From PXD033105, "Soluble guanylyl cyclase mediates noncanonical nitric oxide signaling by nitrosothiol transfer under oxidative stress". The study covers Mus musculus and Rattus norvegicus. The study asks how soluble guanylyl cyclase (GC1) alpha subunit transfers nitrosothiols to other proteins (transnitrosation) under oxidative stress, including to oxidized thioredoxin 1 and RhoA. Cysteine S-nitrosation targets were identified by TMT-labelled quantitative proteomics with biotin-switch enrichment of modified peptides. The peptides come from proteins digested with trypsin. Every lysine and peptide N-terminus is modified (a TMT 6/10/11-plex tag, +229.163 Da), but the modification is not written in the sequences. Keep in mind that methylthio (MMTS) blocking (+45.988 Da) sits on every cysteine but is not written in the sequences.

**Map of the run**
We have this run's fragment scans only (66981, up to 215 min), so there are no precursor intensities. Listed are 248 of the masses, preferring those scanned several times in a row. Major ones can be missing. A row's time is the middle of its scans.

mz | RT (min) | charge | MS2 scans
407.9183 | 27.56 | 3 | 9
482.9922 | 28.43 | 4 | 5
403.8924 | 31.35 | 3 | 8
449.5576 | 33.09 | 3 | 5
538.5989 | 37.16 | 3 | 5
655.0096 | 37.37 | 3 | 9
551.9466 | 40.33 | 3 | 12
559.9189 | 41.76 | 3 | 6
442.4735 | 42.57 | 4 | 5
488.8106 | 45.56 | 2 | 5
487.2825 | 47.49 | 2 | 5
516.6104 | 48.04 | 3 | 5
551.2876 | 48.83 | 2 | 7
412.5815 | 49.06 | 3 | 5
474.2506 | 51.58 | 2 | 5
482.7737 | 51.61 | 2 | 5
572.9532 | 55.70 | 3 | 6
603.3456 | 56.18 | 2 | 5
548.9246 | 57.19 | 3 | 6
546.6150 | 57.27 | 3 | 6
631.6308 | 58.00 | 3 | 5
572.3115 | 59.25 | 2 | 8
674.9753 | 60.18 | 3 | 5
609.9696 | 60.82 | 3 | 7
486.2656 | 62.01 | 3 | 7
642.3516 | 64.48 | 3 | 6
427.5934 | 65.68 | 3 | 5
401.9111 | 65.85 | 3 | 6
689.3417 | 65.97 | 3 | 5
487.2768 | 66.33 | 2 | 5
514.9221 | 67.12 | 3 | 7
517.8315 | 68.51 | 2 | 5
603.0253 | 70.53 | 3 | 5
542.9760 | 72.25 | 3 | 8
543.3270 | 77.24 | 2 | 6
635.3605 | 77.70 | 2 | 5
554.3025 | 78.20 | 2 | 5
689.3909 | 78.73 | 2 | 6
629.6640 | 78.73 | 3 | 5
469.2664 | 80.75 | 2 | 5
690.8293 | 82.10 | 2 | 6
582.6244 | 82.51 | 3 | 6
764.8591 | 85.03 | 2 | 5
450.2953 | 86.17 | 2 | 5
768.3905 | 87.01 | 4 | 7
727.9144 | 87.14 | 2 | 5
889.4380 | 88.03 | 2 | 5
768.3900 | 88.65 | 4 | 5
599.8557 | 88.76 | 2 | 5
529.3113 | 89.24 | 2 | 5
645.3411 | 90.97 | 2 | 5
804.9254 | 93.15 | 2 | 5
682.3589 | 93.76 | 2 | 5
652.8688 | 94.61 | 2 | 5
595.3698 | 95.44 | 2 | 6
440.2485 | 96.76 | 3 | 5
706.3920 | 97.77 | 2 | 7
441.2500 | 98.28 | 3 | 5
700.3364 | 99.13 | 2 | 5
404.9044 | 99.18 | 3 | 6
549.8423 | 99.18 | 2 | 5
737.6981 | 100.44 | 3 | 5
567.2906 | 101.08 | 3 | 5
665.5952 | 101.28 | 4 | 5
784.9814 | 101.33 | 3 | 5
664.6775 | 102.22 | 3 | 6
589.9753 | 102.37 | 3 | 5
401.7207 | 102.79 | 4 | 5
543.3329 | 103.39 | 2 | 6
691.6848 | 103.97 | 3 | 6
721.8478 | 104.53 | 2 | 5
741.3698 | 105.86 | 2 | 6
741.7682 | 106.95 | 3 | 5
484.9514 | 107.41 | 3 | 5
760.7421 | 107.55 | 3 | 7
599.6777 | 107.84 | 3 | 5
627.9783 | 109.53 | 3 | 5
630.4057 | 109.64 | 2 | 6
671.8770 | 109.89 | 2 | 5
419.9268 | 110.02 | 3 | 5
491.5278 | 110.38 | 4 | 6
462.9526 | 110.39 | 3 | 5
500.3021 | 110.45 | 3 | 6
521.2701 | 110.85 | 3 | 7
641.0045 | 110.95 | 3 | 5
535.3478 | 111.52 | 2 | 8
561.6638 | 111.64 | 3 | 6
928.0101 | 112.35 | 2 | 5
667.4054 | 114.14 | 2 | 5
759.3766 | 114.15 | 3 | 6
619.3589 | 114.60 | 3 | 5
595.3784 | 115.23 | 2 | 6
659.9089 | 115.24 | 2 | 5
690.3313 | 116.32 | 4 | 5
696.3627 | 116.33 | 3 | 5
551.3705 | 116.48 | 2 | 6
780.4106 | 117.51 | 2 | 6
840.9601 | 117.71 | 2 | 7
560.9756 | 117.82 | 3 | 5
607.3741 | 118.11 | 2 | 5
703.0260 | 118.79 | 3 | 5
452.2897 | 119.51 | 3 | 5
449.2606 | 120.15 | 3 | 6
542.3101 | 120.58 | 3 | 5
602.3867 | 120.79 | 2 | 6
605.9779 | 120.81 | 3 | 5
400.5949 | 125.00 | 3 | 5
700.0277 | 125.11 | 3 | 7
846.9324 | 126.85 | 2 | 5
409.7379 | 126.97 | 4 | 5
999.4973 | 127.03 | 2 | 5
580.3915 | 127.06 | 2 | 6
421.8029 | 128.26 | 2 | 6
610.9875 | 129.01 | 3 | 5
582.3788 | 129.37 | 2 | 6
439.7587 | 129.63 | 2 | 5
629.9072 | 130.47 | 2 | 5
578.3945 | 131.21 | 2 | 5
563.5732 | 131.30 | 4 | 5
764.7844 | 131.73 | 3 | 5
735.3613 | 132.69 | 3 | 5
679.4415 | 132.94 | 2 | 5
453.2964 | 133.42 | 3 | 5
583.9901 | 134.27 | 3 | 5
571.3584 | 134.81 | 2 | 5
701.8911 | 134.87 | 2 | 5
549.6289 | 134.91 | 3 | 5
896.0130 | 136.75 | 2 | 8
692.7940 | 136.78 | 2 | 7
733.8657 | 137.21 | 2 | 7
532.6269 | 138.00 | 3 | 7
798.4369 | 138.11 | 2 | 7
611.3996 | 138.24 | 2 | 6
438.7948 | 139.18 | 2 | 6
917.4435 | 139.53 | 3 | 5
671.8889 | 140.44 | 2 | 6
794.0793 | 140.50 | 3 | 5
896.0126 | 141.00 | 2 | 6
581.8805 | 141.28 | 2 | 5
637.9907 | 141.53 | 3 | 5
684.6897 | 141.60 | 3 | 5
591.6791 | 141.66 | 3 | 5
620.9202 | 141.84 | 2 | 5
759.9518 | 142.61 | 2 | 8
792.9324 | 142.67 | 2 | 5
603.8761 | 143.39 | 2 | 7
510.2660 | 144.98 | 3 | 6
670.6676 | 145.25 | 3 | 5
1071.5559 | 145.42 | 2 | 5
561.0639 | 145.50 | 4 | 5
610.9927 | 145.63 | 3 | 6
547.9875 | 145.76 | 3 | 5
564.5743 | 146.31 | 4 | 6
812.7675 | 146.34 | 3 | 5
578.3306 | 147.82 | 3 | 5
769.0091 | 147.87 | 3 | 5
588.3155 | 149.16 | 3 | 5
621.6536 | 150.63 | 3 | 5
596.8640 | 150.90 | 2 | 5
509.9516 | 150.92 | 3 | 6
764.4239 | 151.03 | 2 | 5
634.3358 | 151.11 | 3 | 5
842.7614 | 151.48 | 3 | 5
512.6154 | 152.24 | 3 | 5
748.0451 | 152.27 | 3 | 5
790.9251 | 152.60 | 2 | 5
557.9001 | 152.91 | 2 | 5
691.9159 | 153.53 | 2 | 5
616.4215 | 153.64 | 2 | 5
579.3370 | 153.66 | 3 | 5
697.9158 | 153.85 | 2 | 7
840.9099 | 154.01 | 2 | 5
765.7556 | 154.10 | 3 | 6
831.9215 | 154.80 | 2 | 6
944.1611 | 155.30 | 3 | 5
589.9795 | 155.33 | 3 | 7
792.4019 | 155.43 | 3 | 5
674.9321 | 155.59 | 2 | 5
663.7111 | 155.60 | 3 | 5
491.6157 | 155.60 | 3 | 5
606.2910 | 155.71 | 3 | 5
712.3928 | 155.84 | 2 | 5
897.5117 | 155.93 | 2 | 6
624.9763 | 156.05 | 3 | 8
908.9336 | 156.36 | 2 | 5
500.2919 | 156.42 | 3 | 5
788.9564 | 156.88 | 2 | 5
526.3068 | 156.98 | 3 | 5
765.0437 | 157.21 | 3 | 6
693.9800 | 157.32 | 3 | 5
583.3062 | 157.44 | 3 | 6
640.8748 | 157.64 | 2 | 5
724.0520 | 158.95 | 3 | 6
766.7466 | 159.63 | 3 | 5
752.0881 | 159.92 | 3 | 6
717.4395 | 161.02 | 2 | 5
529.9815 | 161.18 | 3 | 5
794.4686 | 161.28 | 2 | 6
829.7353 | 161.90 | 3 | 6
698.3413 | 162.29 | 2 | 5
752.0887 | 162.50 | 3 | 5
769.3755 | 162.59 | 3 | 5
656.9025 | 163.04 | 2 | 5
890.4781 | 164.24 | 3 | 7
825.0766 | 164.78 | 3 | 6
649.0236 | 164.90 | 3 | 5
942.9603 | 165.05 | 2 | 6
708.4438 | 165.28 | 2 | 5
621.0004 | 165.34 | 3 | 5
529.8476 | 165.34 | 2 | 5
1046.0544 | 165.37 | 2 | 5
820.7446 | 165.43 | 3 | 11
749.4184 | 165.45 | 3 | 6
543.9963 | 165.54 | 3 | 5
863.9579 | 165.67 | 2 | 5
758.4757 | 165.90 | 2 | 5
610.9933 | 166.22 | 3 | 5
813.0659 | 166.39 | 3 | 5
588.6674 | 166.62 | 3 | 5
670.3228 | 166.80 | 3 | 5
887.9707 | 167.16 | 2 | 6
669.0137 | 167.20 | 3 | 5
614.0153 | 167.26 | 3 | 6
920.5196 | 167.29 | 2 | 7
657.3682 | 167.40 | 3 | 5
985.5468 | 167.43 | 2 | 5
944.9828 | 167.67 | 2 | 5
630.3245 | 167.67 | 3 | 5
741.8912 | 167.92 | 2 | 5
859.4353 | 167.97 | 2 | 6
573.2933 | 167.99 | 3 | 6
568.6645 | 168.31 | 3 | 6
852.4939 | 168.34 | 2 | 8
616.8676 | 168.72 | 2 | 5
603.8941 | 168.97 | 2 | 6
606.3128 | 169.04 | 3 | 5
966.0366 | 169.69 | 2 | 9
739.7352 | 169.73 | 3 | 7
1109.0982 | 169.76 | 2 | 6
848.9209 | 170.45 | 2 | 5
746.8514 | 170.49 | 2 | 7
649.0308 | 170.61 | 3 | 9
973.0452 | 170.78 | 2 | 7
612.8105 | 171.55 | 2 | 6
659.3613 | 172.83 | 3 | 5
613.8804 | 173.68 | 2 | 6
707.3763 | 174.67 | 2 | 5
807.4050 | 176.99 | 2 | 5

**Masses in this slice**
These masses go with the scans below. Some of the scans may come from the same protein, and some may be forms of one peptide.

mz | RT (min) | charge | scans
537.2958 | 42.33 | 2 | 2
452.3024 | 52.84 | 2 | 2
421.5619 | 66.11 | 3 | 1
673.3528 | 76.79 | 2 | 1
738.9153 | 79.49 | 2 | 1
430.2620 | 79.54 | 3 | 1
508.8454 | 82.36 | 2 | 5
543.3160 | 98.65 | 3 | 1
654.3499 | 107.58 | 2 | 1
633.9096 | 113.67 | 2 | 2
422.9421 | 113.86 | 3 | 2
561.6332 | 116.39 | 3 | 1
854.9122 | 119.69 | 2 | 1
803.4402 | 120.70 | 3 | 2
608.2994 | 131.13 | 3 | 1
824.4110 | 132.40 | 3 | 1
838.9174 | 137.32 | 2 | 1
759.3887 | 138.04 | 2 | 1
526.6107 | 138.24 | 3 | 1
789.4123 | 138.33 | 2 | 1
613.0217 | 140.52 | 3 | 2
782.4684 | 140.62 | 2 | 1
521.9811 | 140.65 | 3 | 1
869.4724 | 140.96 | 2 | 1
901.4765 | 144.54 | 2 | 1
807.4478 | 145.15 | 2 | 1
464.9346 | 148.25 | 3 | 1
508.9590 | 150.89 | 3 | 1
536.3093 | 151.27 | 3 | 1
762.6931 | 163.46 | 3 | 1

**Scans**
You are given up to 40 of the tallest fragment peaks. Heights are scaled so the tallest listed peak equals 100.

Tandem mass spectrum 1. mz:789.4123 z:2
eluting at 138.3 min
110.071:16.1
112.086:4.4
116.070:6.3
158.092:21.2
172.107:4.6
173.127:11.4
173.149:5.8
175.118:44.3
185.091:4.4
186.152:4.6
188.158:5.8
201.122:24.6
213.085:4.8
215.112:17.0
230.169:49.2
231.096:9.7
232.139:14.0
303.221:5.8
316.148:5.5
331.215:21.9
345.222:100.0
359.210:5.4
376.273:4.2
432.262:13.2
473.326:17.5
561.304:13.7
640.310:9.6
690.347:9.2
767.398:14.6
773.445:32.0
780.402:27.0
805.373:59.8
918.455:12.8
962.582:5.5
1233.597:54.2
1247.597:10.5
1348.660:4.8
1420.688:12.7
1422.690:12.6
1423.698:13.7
Peak labels:
ion	m/z
R-NH3 immonium	112.086
y1-NH3	158.092
int(LS-CO)	173.127
y1	175.118
int(LS)	201.122
int(TE-H2O)	213.085
y2-NH3	215.112
tag ion	230.169
int(TE)	231.096
y2	232.139
a1	303.221
int(DLS)	316.148
b1	331.215
y3	345.222
b2	432.262
b3	561.304
b4	690.347
y7	773.445
prec-H2O++	780.402
b5	805.373
b6	918.455
b9	1233.597
y11	1247.597
Suggested sequence: TTEEDLSIDIGR
Estimated probability: 0.99
Source protein: Very low-density lipoprotein receptor (Vldlr, P98166, Rattus norvegicus)

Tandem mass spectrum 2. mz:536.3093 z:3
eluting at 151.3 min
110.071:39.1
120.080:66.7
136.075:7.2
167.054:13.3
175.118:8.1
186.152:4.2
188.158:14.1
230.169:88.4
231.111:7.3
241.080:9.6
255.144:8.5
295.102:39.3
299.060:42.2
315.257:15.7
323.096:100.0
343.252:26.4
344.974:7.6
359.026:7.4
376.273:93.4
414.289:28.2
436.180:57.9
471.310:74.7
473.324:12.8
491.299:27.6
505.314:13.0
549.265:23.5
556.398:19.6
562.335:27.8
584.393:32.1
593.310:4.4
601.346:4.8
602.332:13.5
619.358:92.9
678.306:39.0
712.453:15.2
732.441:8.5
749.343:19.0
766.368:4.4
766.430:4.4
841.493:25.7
Peak labels:
ion	m/z
F immonium	120.080
tag ion	230.169
a1	315.257
b1	343.252
y1	376.273
b2	414.289
b3	471.310
y2	491.299
a4	556.398
b4	584.393
y3-H2O	601.346
y3-NH3	602.332
y3	619.358
b5	712.453
y4	766.430
b6	841.493
Suggested sequence: LAGIQEFQDK
Estimated probability: 0.99
Source protein: Synaptojanin-1 (Synj1, Q62910, Rattus norvegicus)

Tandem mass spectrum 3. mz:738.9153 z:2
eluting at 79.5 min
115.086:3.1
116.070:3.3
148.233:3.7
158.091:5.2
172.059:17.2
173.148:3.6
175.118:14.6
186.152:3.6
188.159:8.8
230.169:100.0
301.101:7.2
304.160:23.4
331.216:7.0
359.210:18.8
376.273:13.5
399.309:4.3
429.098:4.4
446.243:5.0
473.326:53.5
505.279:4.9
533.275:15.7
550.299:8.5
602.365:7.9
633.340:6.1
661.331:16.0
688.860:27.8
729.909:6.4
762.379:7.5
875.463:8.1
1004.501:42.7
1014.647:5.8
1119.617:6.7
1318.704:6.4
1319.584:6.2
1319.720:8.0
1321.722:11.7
Peak labels:
ion	m/z
tag ion	230.169
a1	331.216
b1	359.210
y1	376.273
b2	446.243
y2	473.326
a3	505.279
b3	533.275
y3	602.365
a4	633.340
b4	661.331
prec-H2O++	729.909
b5	762.379
b6	875.463
b7	1004.501
Suggested sequence: ESSQTIEPK
Estimated probability: 0.99
Source protein: Synaptojanin-1 (Synj1, Q62910, Rattus norvegicus)

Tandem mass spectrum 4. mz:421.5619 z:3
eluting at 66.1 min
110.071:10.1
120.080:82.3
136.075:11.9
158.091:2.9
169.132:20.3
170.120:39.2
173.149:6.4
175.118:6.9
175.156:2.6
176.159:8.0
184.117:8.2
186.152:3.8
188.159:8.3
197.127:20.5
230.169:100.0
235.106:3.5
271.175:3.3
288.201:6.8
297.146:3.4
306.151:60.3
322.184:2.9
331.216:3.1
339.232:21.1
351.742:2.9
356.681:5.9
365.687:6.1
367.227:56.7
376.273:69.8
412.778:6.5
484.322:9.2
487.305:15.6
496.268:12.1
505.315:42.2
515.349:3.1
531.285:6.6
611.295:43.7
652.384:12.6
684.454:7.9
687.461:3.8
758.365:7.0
Peak labels: none made
Suggested sequence: not identified

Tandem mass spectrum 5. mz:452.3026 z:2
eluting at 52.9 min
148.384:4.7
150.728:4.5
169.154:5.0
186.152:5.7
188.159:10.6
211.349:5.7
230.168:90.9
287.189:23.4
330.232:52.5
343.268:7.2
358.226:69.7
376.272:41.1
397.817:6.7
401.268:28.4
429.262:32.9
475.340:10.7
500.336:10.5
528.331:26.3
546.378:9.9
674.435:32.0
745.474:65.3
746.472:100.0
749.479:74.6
Peak labels: none made
Suggested sequence: no peptide assigned

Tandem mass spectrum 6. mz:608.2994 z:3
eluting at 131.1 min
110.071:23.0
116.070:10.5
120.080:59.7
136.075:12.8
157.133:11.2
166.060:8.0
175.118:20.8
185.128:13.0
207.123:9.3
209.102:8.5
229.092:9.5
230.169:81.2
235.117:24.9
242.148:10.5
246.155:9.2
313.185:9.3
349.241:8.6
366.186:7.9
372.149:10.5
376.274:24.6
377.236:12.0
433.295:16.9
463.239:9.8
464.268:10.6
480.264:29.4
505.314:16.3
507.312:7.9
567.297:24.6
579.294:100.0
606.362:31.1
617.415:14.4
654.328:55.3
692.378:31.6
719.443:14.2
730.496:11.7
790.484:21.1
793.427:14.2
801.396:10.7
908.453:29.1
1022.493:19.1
Peak labels:
ion	m/z
H immonium	110.071
F immonium	120.080
y1	175.118
int(PH-CO)	207.123
int(HA)	209.102
tag ion	230.169
int(PH)	235.117
y2	246.155
a1	349.241
y3-NH3	366.186
b1	377.236
y4-NH3	463.239
b2	464.268
y4	480.264
y5	567.297
b3	579.294
y6	654.328
b4	692.378
b5	793.427
y7	801.396
b6	908.453
b7	1022.493
Suggested sequence: FSDLTDNFSSPHAR
Estimated probability: 0.99
Source protein: Double-stranded RNA-specific editase 1 (Adarb1, P51400, Rattus norvegicus)

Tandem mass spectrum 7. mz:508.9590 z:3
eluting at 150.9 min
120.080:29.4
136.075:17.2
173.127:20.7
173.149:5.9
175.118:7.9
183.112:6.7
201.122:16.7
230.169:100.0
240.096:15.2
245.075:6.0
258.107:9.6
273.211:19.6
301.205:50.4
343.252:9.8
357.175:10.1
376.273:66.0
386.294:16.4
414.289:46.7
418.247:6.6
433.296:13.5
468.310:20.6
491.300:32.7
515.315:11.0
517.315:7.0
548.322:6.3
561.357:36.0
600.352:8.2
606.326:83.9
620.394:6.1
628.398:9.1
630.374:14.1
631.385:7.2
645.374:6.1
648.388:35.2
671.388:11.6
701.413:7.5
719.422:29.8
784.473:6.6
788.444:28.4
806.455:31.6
Peak labels:
ion	m/z
F immonium	120.080
int(SI-CO)	173.127
int(SI-H2O)	183.112
int(SI)	201.122
tag ion	230.169
a1	273.211
b1	301.205
y1	376.273
a2	386.294
b2	414.289
y2	491.300
b3	561.357
y3	606.326
a4	620.394
b4-H2O	630.374
b4	648.388
b5-H2O	701.413
b5	719.422
b6-H2O	788.444
b6	806.455
Suggested sequence: AIFSASIDDK
Estimated probability: 0.99
Source protein: Very low-density lipoprotein receptor (Vldlr, P98166, Rattus norvegicus)

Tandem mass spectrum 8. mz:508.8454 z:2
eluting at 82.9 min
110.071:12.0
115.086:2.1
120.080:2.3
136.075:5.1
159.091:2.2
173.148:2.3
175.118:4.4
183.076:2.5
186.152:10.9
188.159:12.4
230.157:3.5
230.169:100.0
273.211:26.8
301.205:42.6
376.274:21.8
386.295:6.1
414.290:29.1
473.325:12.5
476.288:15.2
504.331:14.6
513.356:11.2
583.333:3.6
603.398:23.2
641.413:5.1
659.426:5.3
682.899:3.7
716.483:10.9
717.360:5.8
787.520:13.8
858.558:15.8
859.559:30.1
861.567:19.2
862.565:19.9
Peak labels: none made
Suggested sequence: unidentified

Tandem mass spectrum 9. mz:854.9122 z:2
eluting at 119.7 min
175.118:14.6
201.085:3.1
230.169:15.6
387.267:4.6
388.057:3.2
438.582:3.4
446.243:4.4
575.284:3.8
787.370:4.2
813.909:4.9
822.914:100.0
Peak labels:
ion	m/z
y1	175.118
tag ion	230.169
y3	387.267
b2	446.243
b3	575.284
b5-CH4SO	787.370
prec-CH4SO++	822.914
Suggested sequence: SEEEM(+15.99)AAEAEVLR
Estimated probability: 0.90
Source protein: Bis(5'-adenosyl)-triphosphatase (Fhit, Q9JIX3, Rattus norvegicus)

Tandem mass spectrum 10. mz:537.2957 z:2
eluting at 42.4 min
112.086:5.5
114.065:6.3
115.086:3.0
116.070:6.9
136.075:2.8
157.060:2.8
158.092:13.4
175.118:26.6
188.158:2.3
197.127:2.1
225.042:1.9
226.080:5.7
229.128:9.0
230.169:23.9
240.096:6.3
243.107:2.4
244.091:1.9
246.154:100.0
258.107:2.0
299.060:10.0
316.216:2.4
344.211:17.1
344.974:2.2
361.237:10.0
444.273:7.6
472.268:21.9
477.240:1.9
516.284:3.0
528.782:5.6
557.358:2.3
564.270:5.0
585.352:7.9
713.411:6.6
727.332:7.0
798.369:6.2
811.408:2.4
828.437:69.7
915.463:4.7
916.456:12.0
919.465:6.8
Peak labels:
ion	m/z
R-NH3 immonium	112.086
y1-NH3	158.092
y1	175.118
y2-NH3	229.128
tag ion	230.169
int(QD)	244.091
y2	246.154
a1	316.216
b1	344.211
a2	444.273
b2	472.268
prec-NH3++	528.782
a3	557.358
b3	585.352
b4	713.411
b5-NH3	811.408
b5	828.437
Suggested sequence: NQIQDAR
Estimated probability: 0.99
Source protein: Guanine nucleotide-binding protein subunit beta-4 (Gnb4, O35353, Rattus norvegicus)

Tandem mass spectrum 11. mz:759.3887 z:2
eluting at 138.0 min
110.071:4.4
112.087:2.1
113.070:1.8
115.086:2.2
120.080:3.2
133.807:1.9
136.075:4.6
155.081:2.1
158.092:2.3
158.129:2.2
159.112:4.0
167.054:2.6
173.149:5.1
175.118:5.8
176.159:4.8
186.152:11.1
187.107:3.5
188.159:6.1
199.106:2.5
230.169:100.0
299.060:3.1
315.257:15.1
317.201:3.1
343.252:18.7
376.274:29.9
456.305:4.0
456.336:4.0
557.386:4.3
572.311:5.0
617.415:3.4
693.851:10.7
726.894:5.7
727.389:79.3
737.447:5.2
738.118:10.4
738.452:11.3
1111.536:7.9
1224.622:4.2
Peak labels:
ion	m/z
tag ion	230.169
a1	315.257
b1	343.252
y1	376.274
b2	456.336
b3	557.386
prec-CH4SO++	727.389
y8-CH4SO	1111.536
Suggested sequence: LLTM(+15.99)SCSDK
Estimated probability: 0.50
Source protein: Double-stranded RNA-specific editase 1 (Adarb1, P51400, Rattus norvegicus), if the peptide is right

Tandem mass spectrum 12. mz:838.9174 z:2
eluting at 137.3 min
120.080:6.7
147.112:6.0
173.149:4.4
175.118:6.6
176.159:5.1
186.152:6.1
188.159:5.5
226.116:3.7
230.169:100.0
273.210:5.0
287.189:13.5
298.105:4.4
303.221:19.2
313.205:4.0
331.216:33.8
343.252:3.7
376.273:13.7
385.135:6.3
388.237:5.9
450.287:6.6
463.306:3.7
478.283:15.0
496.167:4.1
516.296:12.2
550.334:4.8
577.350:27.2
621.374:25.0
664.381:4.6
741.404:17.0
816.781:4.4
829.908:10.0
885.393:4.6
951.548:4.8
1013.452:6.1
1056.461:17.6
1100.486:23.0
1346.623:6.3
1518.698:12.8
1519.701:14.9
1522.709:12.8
Peak labels:
ion	m/z
F immonium	120.080
tag ion	230.169
a1	303.221
b1	331.216
y1	376.273
a2	450.287
y2	463.306
b2	478.283
y3	550.334
b3	577.350
y4	621.374
b4	664.381
prec-H2O++	829.908
y6	885.393
y8	1013.452
b8	1056.461
y9	1100.486
y11	1346.623
Suggested sequence: TFVSGACDASSK
Estimated probability: 0.99
Source protein: Guanine nucleotide-binding protein subunit beta-4 (Gnb4, O35353, Rattus norvegicus)

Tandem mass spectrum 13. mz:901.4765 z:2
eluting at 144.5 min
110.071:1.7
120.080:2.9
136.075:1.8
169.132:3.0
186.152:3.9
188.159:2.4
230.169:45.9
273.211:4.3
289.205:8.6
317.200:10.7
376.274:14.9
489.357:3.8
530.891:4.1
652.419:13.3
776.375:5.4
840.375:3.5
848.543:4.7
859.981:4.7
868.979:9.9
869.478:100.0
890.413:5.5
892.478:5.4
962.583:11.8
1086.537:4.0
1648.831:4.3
Peak labels:
ion	m/z
F immonium	120.080
Y immonium	136.075
tag ion	230.169
a1	289.205
b1	317.200
y1	376.274
y2	489.357
y3	652.419
b5-CH4SO	776.375
b5	840.375
y5	848.543
prec-CH4SO++	869.478
b6-CH4SO	890.413
prec-H2O++	892.478
y6	962.583
b8-CH4SO	1086.537
Suggested sequence: SM(+15.99)NFDNPVYLK
Estimated probability: 0.99
Source protein: Very low-density lipoprotein receptor (Vldlr, P98166, Rattus norvegicus)

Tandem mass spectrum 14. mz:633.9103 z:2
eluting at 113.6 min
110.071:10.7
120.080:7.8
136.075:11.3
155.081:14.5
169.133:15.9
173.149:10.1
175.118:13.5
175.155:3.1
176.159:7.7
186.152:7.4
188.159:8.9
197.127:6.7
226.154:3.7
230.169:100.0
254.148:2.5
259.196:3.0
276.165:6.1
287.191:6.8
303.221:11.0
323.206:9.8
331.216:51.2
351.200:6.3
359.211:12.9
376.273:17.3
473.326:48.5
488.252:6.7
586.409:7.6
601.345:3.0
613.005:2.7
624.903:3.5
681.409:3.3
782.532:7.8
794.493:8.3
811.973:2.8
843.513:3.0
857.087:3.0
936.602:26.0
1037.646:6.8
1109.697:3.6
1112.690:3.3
Peak labels:
ion	m/z
tag ion	230.169
int(GPV)	254.148
a1	303.221
b1	331.216
int(PGPV)	351.200
y1	376.273
y2	473.326
y3	586.409
prec-H2O++	624.903
b5	681.409
y5	782.532
b6	794.493
y7	936.602
Suggested sequence: TPGPVLPK
Estimated probability: 0.99
Source protein: Double-stranded RNA-specific editase 1 (Adarb1, P51400, Rattus norvegicus)

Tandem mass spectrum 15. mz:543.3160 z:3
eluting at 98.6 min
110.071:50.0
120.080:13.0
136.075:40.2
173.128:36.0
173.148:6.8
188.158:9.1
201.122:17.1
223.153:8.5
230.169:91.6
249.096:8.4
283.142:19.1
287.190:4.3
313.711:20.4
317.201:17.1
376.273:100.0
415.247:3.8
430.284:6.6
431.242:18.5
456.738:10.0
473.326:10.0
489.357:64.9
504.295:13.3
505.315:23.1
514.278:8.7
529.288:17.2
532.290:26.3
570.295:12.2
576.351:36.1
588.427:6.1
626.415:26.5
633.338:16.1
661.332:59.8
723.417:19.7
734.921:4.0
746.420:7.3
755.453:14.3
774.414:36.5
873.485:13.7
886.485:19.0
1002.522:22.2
Peak labels:
ion	m/z
H immonium	110.071
tag ion	230.169
y3++	313.711
b1	317.201
y1	376.273
b2	431.242
y2	489.357
a3	504.295
b3-H2O	514.278
b3	532.290
b8++	570.295
y3	626.415
a4	633.338
b4	661.332
a5	746.420
y4	755.453
b5	774.414
b6	873.485
b7	1002.522
Suggested sequence: SNTEIVEHIK
Estimated probability: 0.99
Source protein: Small ribosomal subunit protein mS25 (Mrps25, Q4QR80, Rattus norvegicus)

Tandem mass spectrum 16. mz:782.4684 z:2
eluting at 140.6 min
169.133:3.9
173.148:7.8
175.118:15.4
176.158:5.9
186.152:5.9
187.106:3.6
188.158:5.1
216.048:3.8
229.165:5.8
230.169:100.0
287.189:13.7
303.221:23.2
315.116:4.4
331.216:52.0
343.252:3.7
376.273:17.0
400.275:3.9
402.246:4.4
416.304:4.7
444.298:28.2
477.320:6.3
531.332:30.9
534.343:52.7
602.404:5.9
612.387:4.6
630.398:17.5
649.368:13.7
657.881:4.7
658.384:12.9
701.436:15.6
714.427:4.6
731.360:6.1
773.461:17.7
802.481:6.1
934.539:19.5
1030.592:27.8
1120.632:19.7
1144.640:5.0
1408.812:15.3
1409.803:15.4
Peak labels:
ion	m/z
int(SV)	187.106
tag ion	230.169
a1	303.221
b1	331.216
y1	376.273
a2	416.304
b2	444.298
y2	477.320
b3	531.332
y3	534.343
a4	602.404
b4-H2O	612.387
b4	630.398
y4	649.368
b5	701.436
prec-H2O++	773.461
b6	802.481
y7	934.539
b8	1030.592
y9	1120.632
Suggested sequence: TISVATLDGTK
Estimated probability: 0.99
Source protein: Very low-density lipoprotein receptor (Vldlr, P98166, Rattus norvegicus)

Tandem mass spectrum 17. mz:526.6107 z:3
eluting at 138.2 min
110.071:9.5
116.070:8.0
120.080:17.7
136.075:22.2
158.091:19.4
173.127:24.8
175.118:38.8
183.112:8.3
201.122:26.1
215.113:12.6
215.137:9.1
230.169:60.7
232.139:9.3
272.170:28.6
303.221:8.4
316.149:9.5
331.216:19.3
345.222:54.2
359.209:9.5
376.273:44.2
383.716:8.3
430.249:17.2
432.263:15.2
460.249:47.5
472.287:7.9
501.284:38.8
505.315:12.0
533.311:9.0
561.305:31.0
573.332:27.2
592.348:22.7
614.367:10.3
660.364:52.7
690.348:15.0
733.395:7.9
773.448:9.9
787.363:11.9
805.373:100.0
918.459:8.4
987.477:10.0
The same neutral mass as scan 1, at another charge and at about the same time. Shared peaks include that scan's b3, b4, b5, b6, y1, y2, y3 and y7.
Peak labels:
ion	m/z
y1-NH3	158.091
int(LS-CO)	173.127
y1	175.118
int(LS-H2O)	183.112
int(LS)	201.122
y2-NH3	215.113
tag ion	230.169
y2	232.139
a1	303.221
int(DLS)	316.149
b1	331.216
y3	345.222
b2	432.263
y4	460.249
a3	533.311
b3	561.305
y5	573.332
y6	660.364
b4	690.348
y7	773.448
b5-H2O	787.363
b5	805.373
b6	918.459
b7-H2O	987.477
Suggested sequence: TTEEDLSIDIGR
Estimated probability: 0.99
Source protein: Very low-density lipoprotein receptor (Vldlr, P98166, Rattus norvegicus)

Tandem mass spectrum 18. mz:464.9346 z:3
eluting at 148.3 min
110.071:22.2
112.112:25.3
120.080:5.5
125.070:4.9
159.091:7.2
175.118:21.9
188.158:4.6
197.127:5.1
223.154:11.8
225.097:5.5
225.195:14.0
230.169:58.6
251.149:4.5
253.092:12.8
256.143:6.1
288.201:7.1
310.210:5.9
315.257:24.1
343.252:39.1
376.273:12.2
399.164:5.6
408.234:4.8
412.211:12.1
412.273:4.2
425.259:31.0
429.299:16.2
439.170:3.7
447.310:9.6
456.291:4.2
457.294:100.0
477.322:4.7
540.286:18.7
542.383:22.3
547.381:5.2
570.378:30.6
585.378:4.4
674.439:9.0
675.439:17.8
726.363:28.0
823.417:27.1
Peak labels:
ion	m/z
H immonium	110.071
W immonium	159.091
y1	175.118
int(HI-CO)	223.154
int(DH-CO)	225.097
tag ion	230.169
int(HI)	251.149
int(DH)	253.092
y2	288.201
a1	315.257
b1	343.252
int(PWD)	399.164
y3-NH3	408.234
y6++	412.211
y3	425.259
a2	429.299
int(WDH)	439.170
b2	457.294
y4	540.286
a3	542.383
b3	570.378
y5	726.363
y6	823.417
Suggested sequence: LNIPWDHIR
Estimated probability: 0.99
Source protein: L-aminoadipate-semialdehyde dehydrogenase-phosphopantetheinyl transferase (Aasdhppt, B2RYJ4, Rattus norvegicus)

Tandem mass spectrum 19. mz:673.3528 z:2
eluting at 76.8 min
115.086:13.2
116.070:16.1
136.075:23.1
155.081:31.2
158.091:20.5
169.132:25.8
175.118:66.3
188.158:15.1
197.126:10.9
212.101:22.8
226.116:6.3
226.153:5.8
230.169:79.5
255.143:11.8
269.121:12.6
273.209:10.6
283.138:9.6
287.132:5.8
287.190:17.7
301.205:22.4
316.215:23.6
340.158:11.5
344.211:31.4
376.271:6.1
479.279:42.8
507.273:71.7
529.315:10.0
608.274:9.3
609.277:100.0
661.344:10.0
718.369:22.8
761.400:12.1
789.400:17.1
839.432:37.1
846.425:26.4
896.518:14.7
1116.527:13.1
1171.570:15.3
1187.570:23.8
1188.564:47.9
Peak labels:
ion	m/z
Y immonium	136.075
int(PG)	155.081
y1-NH3	158.091
int(PV-CO)	169.132
y1	175.118
int(PV)	197.126
int(PGG)	212.101
int(AGP)	226.116
tag ion	230.169
int(PGGA)	283.138
y2-NH3	287.132
b1	287.190
a2	316.215
int(PGGAG)	340.158
b2	344.211
a3	479.279
b3	507.273
b5	661.344
b6	718.369
b7	789.400
y9	839.432
b8	846.425
Suggested sequence: GGYPGGAGPVER
Estimated probability: 0.99
Source protein: Frizzled-1 (Fzd1, Q08463, Rattus norvegicus)

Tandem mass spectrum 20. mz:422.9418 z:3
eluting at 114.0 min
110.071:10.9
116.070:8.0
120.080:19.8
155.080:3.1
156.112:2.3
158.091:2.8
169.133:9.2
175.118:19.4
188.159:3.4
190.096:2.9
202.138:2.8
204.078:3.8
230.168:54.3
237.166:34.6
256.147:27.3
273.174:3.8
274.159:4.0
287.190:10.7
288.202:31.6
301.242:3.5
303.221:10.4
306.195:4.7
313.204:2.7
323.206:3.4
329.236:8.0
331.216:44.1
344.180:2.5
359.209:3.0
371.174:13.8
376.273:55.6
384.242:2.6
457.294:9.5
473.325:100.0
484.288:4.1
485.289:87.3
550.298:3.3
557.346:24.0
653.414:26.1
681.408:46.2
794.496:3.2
Same neutral mass as scan 14, at another charge and at about the same time. The peaks in common include scan 14's b1, b5, b6, y1 and y2.
Peak labels:
ion	m/z
int(PG)	155.080
tag ion	230.168
y2++	237.166
a1	303.221
b1	331.216
y1	376.273
a3	457.294
y2	473.325
b3	485.289
a5	653.414
b5	681.408
b6	794.496
Suggested sequence: TPGPVLPK
Estimated probability: 0.98
Source protein: Double-stranded RNA-specific editase 1 (Adarb1, P51400, Rattus norvegicus)

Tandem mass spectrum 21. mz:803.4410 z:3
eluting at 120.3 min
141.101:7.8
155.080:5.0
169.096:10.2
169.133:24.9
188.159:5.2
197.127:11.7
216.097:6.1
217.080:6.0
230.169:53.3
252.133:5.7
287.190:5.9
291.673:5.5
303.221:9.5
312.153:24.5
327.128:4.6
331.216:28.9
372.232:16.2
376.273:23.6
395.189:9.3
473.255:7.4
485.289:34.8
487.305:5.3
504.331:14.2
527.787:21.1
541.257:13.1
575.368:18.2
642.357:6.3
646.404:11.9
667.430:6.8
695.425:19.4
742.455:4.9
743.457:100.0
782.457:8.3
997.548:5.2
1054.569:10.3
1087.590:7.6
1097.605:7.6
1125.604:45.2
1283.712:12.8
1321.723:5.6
Peak labels:
ion	m/z
int(AP-CO)	141.101
int(PG)	155.080
int(AP)	169.096
int(PV-CO)	169.133
int(PV)	197.127
int(SQ)	216.097
int(DT)	217.080
tag ion	230.169
int(PGP)	252.133
a1	303.221
int(PVD)	312.153
b1	331.216
y5++	372.232
y1	376.273
b3	485.289
y2-NH3	487.305
y2	504.331
int(PVDTQ)	541.257
y3	575.368
y10++	642.357
y4	646.404
a5	667.430
b5	695.425
y5	743.457
b6	782.457
b8	997.548
b9	1054.569
y8	1087.590
a10	1097.605
b10	1125.604
y10	1283.712
b12	1321.723
Suggested sequence: TPGPLSSQGAPVDTQPAAQK
Estimated probability: 0.99
Source protein: Synaptojanin-1 (Synj1, Q62910, Rattus norvegicus)

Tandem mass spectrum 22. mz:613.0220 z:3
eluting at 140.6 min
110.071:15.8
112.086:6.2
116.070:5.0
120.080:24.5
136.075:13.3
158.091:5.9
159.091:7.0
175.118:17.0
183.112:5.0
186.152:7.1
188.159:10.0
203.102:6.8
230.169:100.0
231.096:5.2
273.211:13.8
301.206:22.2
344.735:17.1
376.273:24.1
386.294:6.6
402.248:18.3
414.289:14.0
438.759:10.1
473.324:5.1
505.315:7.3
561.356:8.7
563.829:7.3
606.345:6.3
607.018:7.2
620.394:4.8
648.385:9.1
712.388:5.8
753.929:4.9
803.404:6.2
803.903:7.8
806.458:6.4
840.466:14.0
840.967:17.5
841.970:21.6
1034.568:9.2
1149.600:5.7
Compared with scan 7, this peptide measures about 312.19 Da heavier. Recurring here: scan 7's b1, b2, b3, b4 and b6.
Peak labels:
ion	m/z
R-NH3 immonium	112.086
F immonium	120.080
y1-NH3	158.091
y1	175.118
tag ion	230.169
a1	273.211
b1	301.206
y4++	344.735
a2	386.294
y5++	402.248
b2	414.289
b3	561.356
prec-H2O+++	607.018
a4	620.394
b4	648.385
y11++	712.388
b10++	753.929
b6	806.458
b8	1034.568
b9	1149.600
Suggested sequence: AIFSASIDDKVGR
Estimated probability: 0.99
Source protein: Very low-density lipoprotein receptor (Vldlr, P98166, Rattus norvegicus)

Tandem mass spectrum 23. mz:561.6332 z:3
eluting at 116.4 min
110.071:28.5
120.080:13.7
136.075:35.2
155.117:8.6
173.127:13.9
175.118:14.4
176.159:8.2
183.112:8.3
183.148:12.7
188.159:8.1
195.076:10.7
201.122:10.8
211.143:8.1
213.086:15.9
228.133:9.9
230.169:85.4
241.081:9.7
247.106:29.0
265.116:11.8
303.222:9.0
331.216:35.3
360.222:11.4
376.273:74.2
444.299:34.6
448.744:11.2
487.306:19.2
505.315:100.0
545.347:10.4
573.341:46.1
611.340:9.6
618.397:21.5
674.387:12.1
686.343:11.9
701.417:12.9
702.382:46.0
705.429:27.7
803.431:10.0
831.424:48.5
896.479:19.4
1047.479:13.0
Peak labels:
ion	m/z
int(SL-CO)	173.127
int(SL-H2O)	183.112
int(SL)	201.122
tag ion	230.169
a1	303.222
b1	331.216
y1	376.273
b2	444.299
y2-H2O	487.306
y2	505.315
a3	545.347
b3	573.341
y3	618.397
a4	674.387
b4	702.382
y4	705.429
a5	803.431
b5	831.424
b7-H2O	1047.479
Suggested sequence: TLEEEM(+15.99)SLEK
Estimated probability: 0.99
Source protein: Synaptojanin-1 (Synj1, Q62910, Rattus norvegicus)

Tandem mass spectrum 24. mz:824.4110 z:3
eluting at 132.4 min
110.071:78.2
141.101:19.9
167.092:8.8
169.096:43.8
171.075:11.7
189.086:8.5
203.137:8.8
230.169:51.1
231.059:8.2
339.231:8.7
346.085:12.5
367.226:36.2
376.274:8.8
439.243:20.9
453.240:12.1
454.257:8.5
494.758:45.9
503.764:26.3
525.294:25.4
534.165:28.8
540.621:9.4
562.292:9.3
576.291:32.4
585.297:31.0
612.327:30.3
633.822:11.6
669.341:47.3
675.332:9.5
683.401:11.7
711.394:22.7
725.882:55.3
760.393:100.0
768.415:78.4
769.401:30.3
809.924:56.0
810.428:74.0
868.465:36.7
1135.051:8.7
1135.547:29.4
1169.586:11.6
Peak labels:
ion	m/z
H immonium	110.071
int(PA-CO)	141.101
int(PA)	169.096
int(ST-H2O)	171.075
int(ST)	189.086
y2	203.137
tag ion	230.169
int(DD)	231.059
a1	339.231
int(DDD)	346.085
b1	367.226
b7++	453.240
b2	454.257
b8-H2O++	494.758
b8++	503.764
b3	525.294
b9-H2O++	576.291
b9++	585.297
b4	612.327
b10++	633.822
b11++	669.341
a5	683.401
b5	711.394
b12++	725.882
b13-H2O++	760.393
b6	768.415
b13++	769.401
b14-H2O++	809.924
b14-H2O++ iso1	810.428
b15++	868.465
b20++	1135.051
b9	1169.586
Suggested sequence: HSASVGHTYPAISVVSTDDDLA
Estimated probability: 0.99
Source protein: Very low-density lipoprotein receptor (Vldlr, P98166, Rattus norvegicus)

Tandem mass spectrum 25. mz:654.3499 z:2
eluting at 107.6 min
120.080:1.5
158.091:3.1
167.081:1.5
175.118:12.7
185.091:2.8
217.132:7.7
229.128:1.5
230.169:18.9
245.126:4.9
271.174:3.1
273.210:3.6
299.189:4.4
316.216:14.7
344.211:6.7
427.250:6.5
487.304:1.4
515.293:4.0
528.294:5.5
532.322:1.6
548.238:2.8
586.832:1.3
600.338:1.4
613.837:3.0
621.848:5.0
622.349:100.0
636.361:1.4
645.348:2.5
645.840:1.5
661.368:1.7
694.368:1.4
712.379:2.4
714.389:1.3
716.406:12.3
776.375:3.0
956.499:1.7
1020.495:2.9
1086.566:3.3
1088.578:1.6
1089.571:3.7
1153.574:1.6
Peak labels:
ion	m/z
F immonium	120.080
y1-NH3	158.091
y1	175.118
tag ion	230.169
y2-NH3	271.174
a1	316.216
b1	344.211
b2-CH4SO	427.250
y4-NH3	515.293
b3-CH4SO	528.294
y4	532.322
prec-CH4SO++	622.349
prec-H2O++	645.348
prec-NH3++	645.840
b5-CH4SO	712.379
y6	716.406
b5	776.375
b7-CH4SO	956.499
b7	1020.495
Suggested sequence: NM(+15.99)TPSPFLR
Estimated probability: 0.99
Source protein: Small ribosomal subunit protein mS25 (Mrps25, Q4QR80, Rattus norvegicus)

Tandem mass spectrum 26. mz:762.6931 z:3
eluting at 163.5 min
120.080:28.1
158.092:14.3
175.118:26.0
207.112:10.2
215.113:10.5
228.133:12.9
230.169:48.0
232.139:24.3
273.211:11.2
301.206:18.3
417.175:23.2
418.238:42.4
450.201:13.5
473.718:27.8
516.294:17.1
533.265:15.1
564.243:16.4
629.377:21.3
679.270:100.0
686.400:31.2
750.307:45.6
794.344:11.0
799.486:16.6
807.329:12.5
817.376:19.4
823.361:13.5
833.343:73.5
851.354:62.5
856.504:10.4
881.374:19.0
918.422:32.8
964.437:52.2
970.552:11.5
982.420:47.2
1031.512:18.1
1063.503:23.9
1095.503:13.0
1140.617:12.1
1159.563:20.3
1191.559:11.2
Peak labels:
ion	m/z
y1-NH3	158.092
y1	175.118
y2-NH3	215.113
int(VQ)	228.133
tag ion	230.169
y2	232.139
a1	273.211
b1	301.206
y4	418.238
b2	450.201
y5	533.265
b3	564.243
b4	679.270
b5	750.307
y7	794.344
y8-CH4SO	817.376
a6	823.361
b6-H2O	833.343
b6	851.354
y8	881.374
y9-CH4SO	918.422
b7	964.437
y9	982.420
b8	1063.503
y10	1095.503
y11-CH4SO	1159.563
b9	1191.559
Suggested sequence: ACNDATLVQITSNM(+15.99)DSVGR
Estimated probability: 0.99
Source protein: Guanine nucleotide-binding protein subunit beta-4 (Gnb4, O35353, Rattus norvegicus)

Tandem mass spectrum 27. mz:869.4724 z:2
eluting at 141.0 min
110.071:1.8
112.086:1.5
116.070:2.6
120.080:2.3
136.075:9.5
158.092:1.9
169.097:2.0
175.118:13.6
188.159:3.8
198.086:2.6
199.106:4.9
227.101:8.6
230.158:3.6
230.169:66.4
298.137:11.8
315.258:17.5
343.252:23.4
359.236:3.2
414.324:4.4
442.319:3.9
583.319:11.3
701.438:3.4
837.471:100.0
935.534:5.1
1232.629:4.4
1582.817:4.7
Peak labels:
ion	m/z
R-NH3 immonium	112.086
Y immonium	136.075
y1-NH3	158.092
y1	175.118
tag ion	230.169
int(APE)	298.137
a1	315.258
b1	343.252
y3	359.236
a2	414.324
b2	442.319
b5	701.438
prec-CH4SO++	837.471
b7	935.534
Suggested sequence: IVGTTAYM(+15.99)APEALR
Estimated probability: 0.90
Source protein: Interleukin-1 receptor-associated kinase 4 (Irak4, Q8R4K2, Mus musculus)

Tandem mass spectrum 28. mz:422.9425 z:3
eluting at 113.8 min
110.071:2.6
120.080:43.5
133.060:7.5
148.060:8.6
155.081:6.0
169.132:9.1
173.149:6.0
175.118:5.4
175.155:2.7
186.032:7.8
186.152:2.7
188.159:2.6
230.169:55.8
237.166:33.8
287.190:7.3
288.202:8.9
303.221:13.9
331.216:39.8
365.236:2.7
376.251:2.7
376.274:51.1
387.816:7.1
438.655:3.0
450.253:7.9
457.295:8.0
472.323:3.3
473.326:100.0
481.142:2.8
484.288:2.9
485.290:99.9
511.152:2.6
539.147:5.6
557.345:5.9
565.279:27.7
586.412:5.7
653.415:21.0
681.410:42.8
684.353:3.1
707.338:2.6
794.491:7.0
Same neutral mass as scan 14, at another charge and at about the same time. The peaks in common include that scan's b1, b5, b6, y1, y2 and y3.
Peak labels:
ion	m/z
int(PG)	155.081
tag ion	230.169
y2++	237.166
a1	303.221
b1	331.216
y1	376.274
a3	457.295
y2	473.326
b3	485.290
y3	586.412
a5	653.415
b5	681.410
b6	794.491
Suggested sequence: TPGPVLPK
Estimated probability: 0.99
Source protein: Double-stranded RNA-specific editase 1 (Adarb1, P51400, Rattus norvegicus)

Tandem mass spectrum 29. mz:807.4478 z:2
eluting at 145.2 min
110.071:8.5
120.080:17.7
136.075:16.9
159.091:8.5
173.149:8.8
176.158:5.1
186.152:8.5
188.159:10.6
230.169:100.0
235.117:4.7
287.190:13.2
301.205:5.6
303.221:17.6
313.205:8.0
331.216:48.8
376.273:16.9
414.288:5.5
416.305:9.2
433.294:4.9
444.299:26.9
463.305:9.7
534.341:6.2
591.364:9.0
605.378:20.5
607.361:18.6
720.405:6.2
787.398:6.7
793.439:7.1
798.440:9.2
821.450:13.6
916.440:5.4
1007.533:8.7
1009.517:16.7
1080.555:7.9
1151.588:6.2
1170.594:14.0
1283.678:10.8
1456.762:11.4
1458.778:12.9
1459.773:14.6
Peak labels:
ion	m/z
Y immonium	136.075
W immonium	159.091
tag ion	230.169
a1	303.221
b1	331.216
y1	376.273
a2	416.305
b2	444.299
y2	463.305
y3	534.341
y4	605.378
b3	607.361
y5	720.405
b4	793.439
prec-H2O++	798.440
y6	821.450
y7	1007.533
b6	1009.517
b7	1080.555
b8	1151.588
y8	1170.594
y9	1283.678
Suggested sequence: TIYWTDAASK
Estimated probability: 0.99
Source protein: Very low-density lipoprotein receptor (Vldlr, P98166, Rattus norvegicus)

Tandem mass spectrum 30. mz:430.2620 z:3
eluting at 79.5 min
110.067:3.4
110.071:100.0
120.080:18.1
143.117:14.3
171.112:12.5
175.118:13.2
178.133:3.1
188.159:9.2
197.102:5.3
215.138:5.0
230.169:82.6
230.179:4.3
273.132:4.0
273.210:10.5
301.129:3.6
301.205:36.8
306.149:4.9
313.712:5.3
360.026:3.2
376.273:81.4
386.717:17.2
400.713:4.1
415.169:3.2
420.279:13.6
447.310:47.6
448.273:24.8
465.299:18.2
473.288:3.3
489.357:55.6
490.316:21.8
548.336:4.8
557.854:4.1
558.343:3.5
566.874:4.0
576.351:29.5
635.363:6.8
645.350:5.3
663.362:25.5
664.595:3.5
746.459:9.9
Peak labels:
ion	m/z
H immonium	110.071
F immonium	120.080
tag ion	230.169
a1	273.210
b1	301.205
y3++	313.712
y1	376.273
b5++	400.713
a2	420.279
b2	448.273
y2	489.357
a3	548.336
a4	635.363
b4-H2O	645.350
b4	663.362
Suggested sequence: AFQSHLK
Estimated probability: 0.95
Source protein: Synaptojanin-1 (Synj1, Q62910, Rattus norvegicus)

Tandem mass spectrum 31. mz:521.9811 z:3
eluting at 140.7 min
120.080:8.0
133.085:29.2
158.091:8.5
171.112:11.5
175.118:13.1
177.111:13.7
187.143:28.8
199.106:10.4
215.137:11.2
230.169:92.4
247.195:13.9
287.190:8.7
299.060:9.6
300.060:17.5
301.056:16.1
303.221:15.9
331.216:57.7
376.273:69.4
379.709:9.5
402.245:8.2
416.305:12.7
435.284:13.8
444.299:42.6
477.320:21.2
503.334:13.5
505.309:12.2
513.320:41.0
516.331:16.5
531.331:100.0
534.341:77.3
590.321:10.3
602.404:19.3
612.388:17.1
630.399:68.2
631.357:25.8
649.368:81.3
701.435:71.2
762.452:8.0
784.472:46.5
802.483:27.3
The same neutral mass as scan 16, at another charge and at about the same time. Shared peaks include that scan's b3, b4, b5, b6, y1, y2, y3 and y4.
Peak labels:
ion	m/z
int(VA)	171.112
int(TL-CO)	187.143
int(TL)	215.137
tag ion	230.169
a1	303.221
b1	331.216
y1	376.273
a2	416.305
b2	444.299
y2	477.320
a3	503.334
b3-H2O	513.320
y3-H2O	516.331
b3	531.331
y3	534.341
a4	602.404
b4-H2O	612.388
b4	630.399
y4-H2O	631.357
y4	649.368
b5	701.435
y5	762.452
b6-H2O	784.472
b6	802.483
Suggested sequence: TISVATLDGTK
Estimated probability: 0.99
Source protein: Very low-density lipoprotein receptor (Vldlr, P98166, Rattus norvegicus)

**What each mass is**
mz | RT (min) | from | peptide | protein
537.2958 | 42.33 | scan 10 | NQIQDAR | Gnb4
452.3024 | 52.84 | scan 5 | not assigned | -
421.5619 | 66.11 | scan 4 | not assigned | -
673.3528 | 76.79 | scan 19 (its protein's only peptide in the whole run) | GGYPGGAGPVER | Fzd1 (rests on one peptide)
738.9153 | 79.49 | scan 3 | ESSQTIEPK | Synj1
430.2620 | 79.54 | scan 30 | AFQSHLK | Synj1
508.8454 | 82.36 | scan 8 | not assigned | -
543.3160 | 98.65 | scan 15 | SNTEIVEHIK | Mrps25
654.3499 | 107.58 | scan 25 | NM(+15.99)TPSPFLR | Mrps25
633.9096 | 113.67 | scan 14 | TPGPVLPK | Adarb1
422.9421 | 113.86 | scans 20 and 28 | TPGPVLPK | Adarb1
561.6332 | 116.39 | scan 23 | TLEEEM(+15.99)SLEK | Synj1
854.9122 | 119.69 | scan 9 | SEEEM(+15.99)AAEAEVLR | Fhit
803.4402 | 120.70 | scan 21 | TPGPLSSQGAPVDTQPAAQK | Synj1
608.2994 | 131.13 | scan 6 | FSDLTDNFSSPHAR | Adarb1
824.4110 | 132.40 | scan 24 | HSASVGHTYPAISVVSTDDDLA | Vldlr
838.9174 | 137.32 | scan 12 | TFVSGACDASSK | Gnb4
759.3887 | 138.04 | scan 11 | LLTM(+15.99)SCSDK (only a guess) | Adarb1, if the peptide is right
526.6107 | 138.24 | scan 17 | TTEEDLSIDIGR | Vldlr
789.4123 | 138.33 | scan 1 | TTEEDLSIDIGR | Vldlr
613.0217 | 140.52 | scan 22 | AIFSASIDDKVGR | Vldlr
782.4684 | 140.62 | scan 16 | TISVATLDGTK | Vldlr
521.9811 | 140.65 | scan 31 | TISVATLDGTK | Vldlr
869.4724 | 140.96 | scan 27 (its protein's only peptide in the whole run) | IVGTTAYM(+15.99)APEALR | Irak4 (rests on one peptide)
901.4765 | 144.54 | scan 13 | SM(+15.99)NFDNPVYLK | Vldlr
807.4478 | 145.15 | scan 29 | TIYWTDAASK | Vldlr
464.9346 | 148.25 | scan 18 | LNIPWDHIR | Aasdhppt
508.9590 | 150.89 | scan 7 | AIFSASIDDK | Vldlr
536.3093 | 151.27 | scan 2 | LAGIQEFQDK | Synj1
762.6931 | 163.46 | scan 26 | ACNDATLVQITSNM(+15.99)DSVGR | Gnb4

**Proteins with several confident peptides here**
- Scans 1, 7, 13, 16, 17, 22, 24, 29 and 31: 7 peptides of Very low-density lipoprotein receptor (Vldlr, P98166, Rattus norvegicus). These scans cover residues 492-504, 526-546 and 829-873 of its 873 residues.
- Scans 2, 3, 21, 23 and 30: 5 peptides of Synaptojanin-1 (Synj1, Q62910, Rattus norvegicus). These scans cover residues 314-320, 568-577, 976-985 and 1075-1103 of its 1574 residues.
- Scans 6, 14, 20 and 28: 2 peptides of Double-stranded RNA-specific editase 1 (Adarb1, P51400, Rattus norvegicus). These scans cover residues 73-80 and 335-348 of its 711 residues. Scan 11 may belong here too.
- Scans 10, 12 and 26: 3 peptides of Guanine nucleotide-binding protein subunit beta-4 (Gnb4, O35353, Rattus norvegicus). These scans cover residues 16-22, 24-42 and 198-209 of its 340 residues.
- Scans 15 and 25: 2 peptides of Small ribosomal subunit protein mS25 (Mrps25, Q4QR80, Rattus norvegicus). These scans cover residues 69-77 and 94-103 of its 171 residues.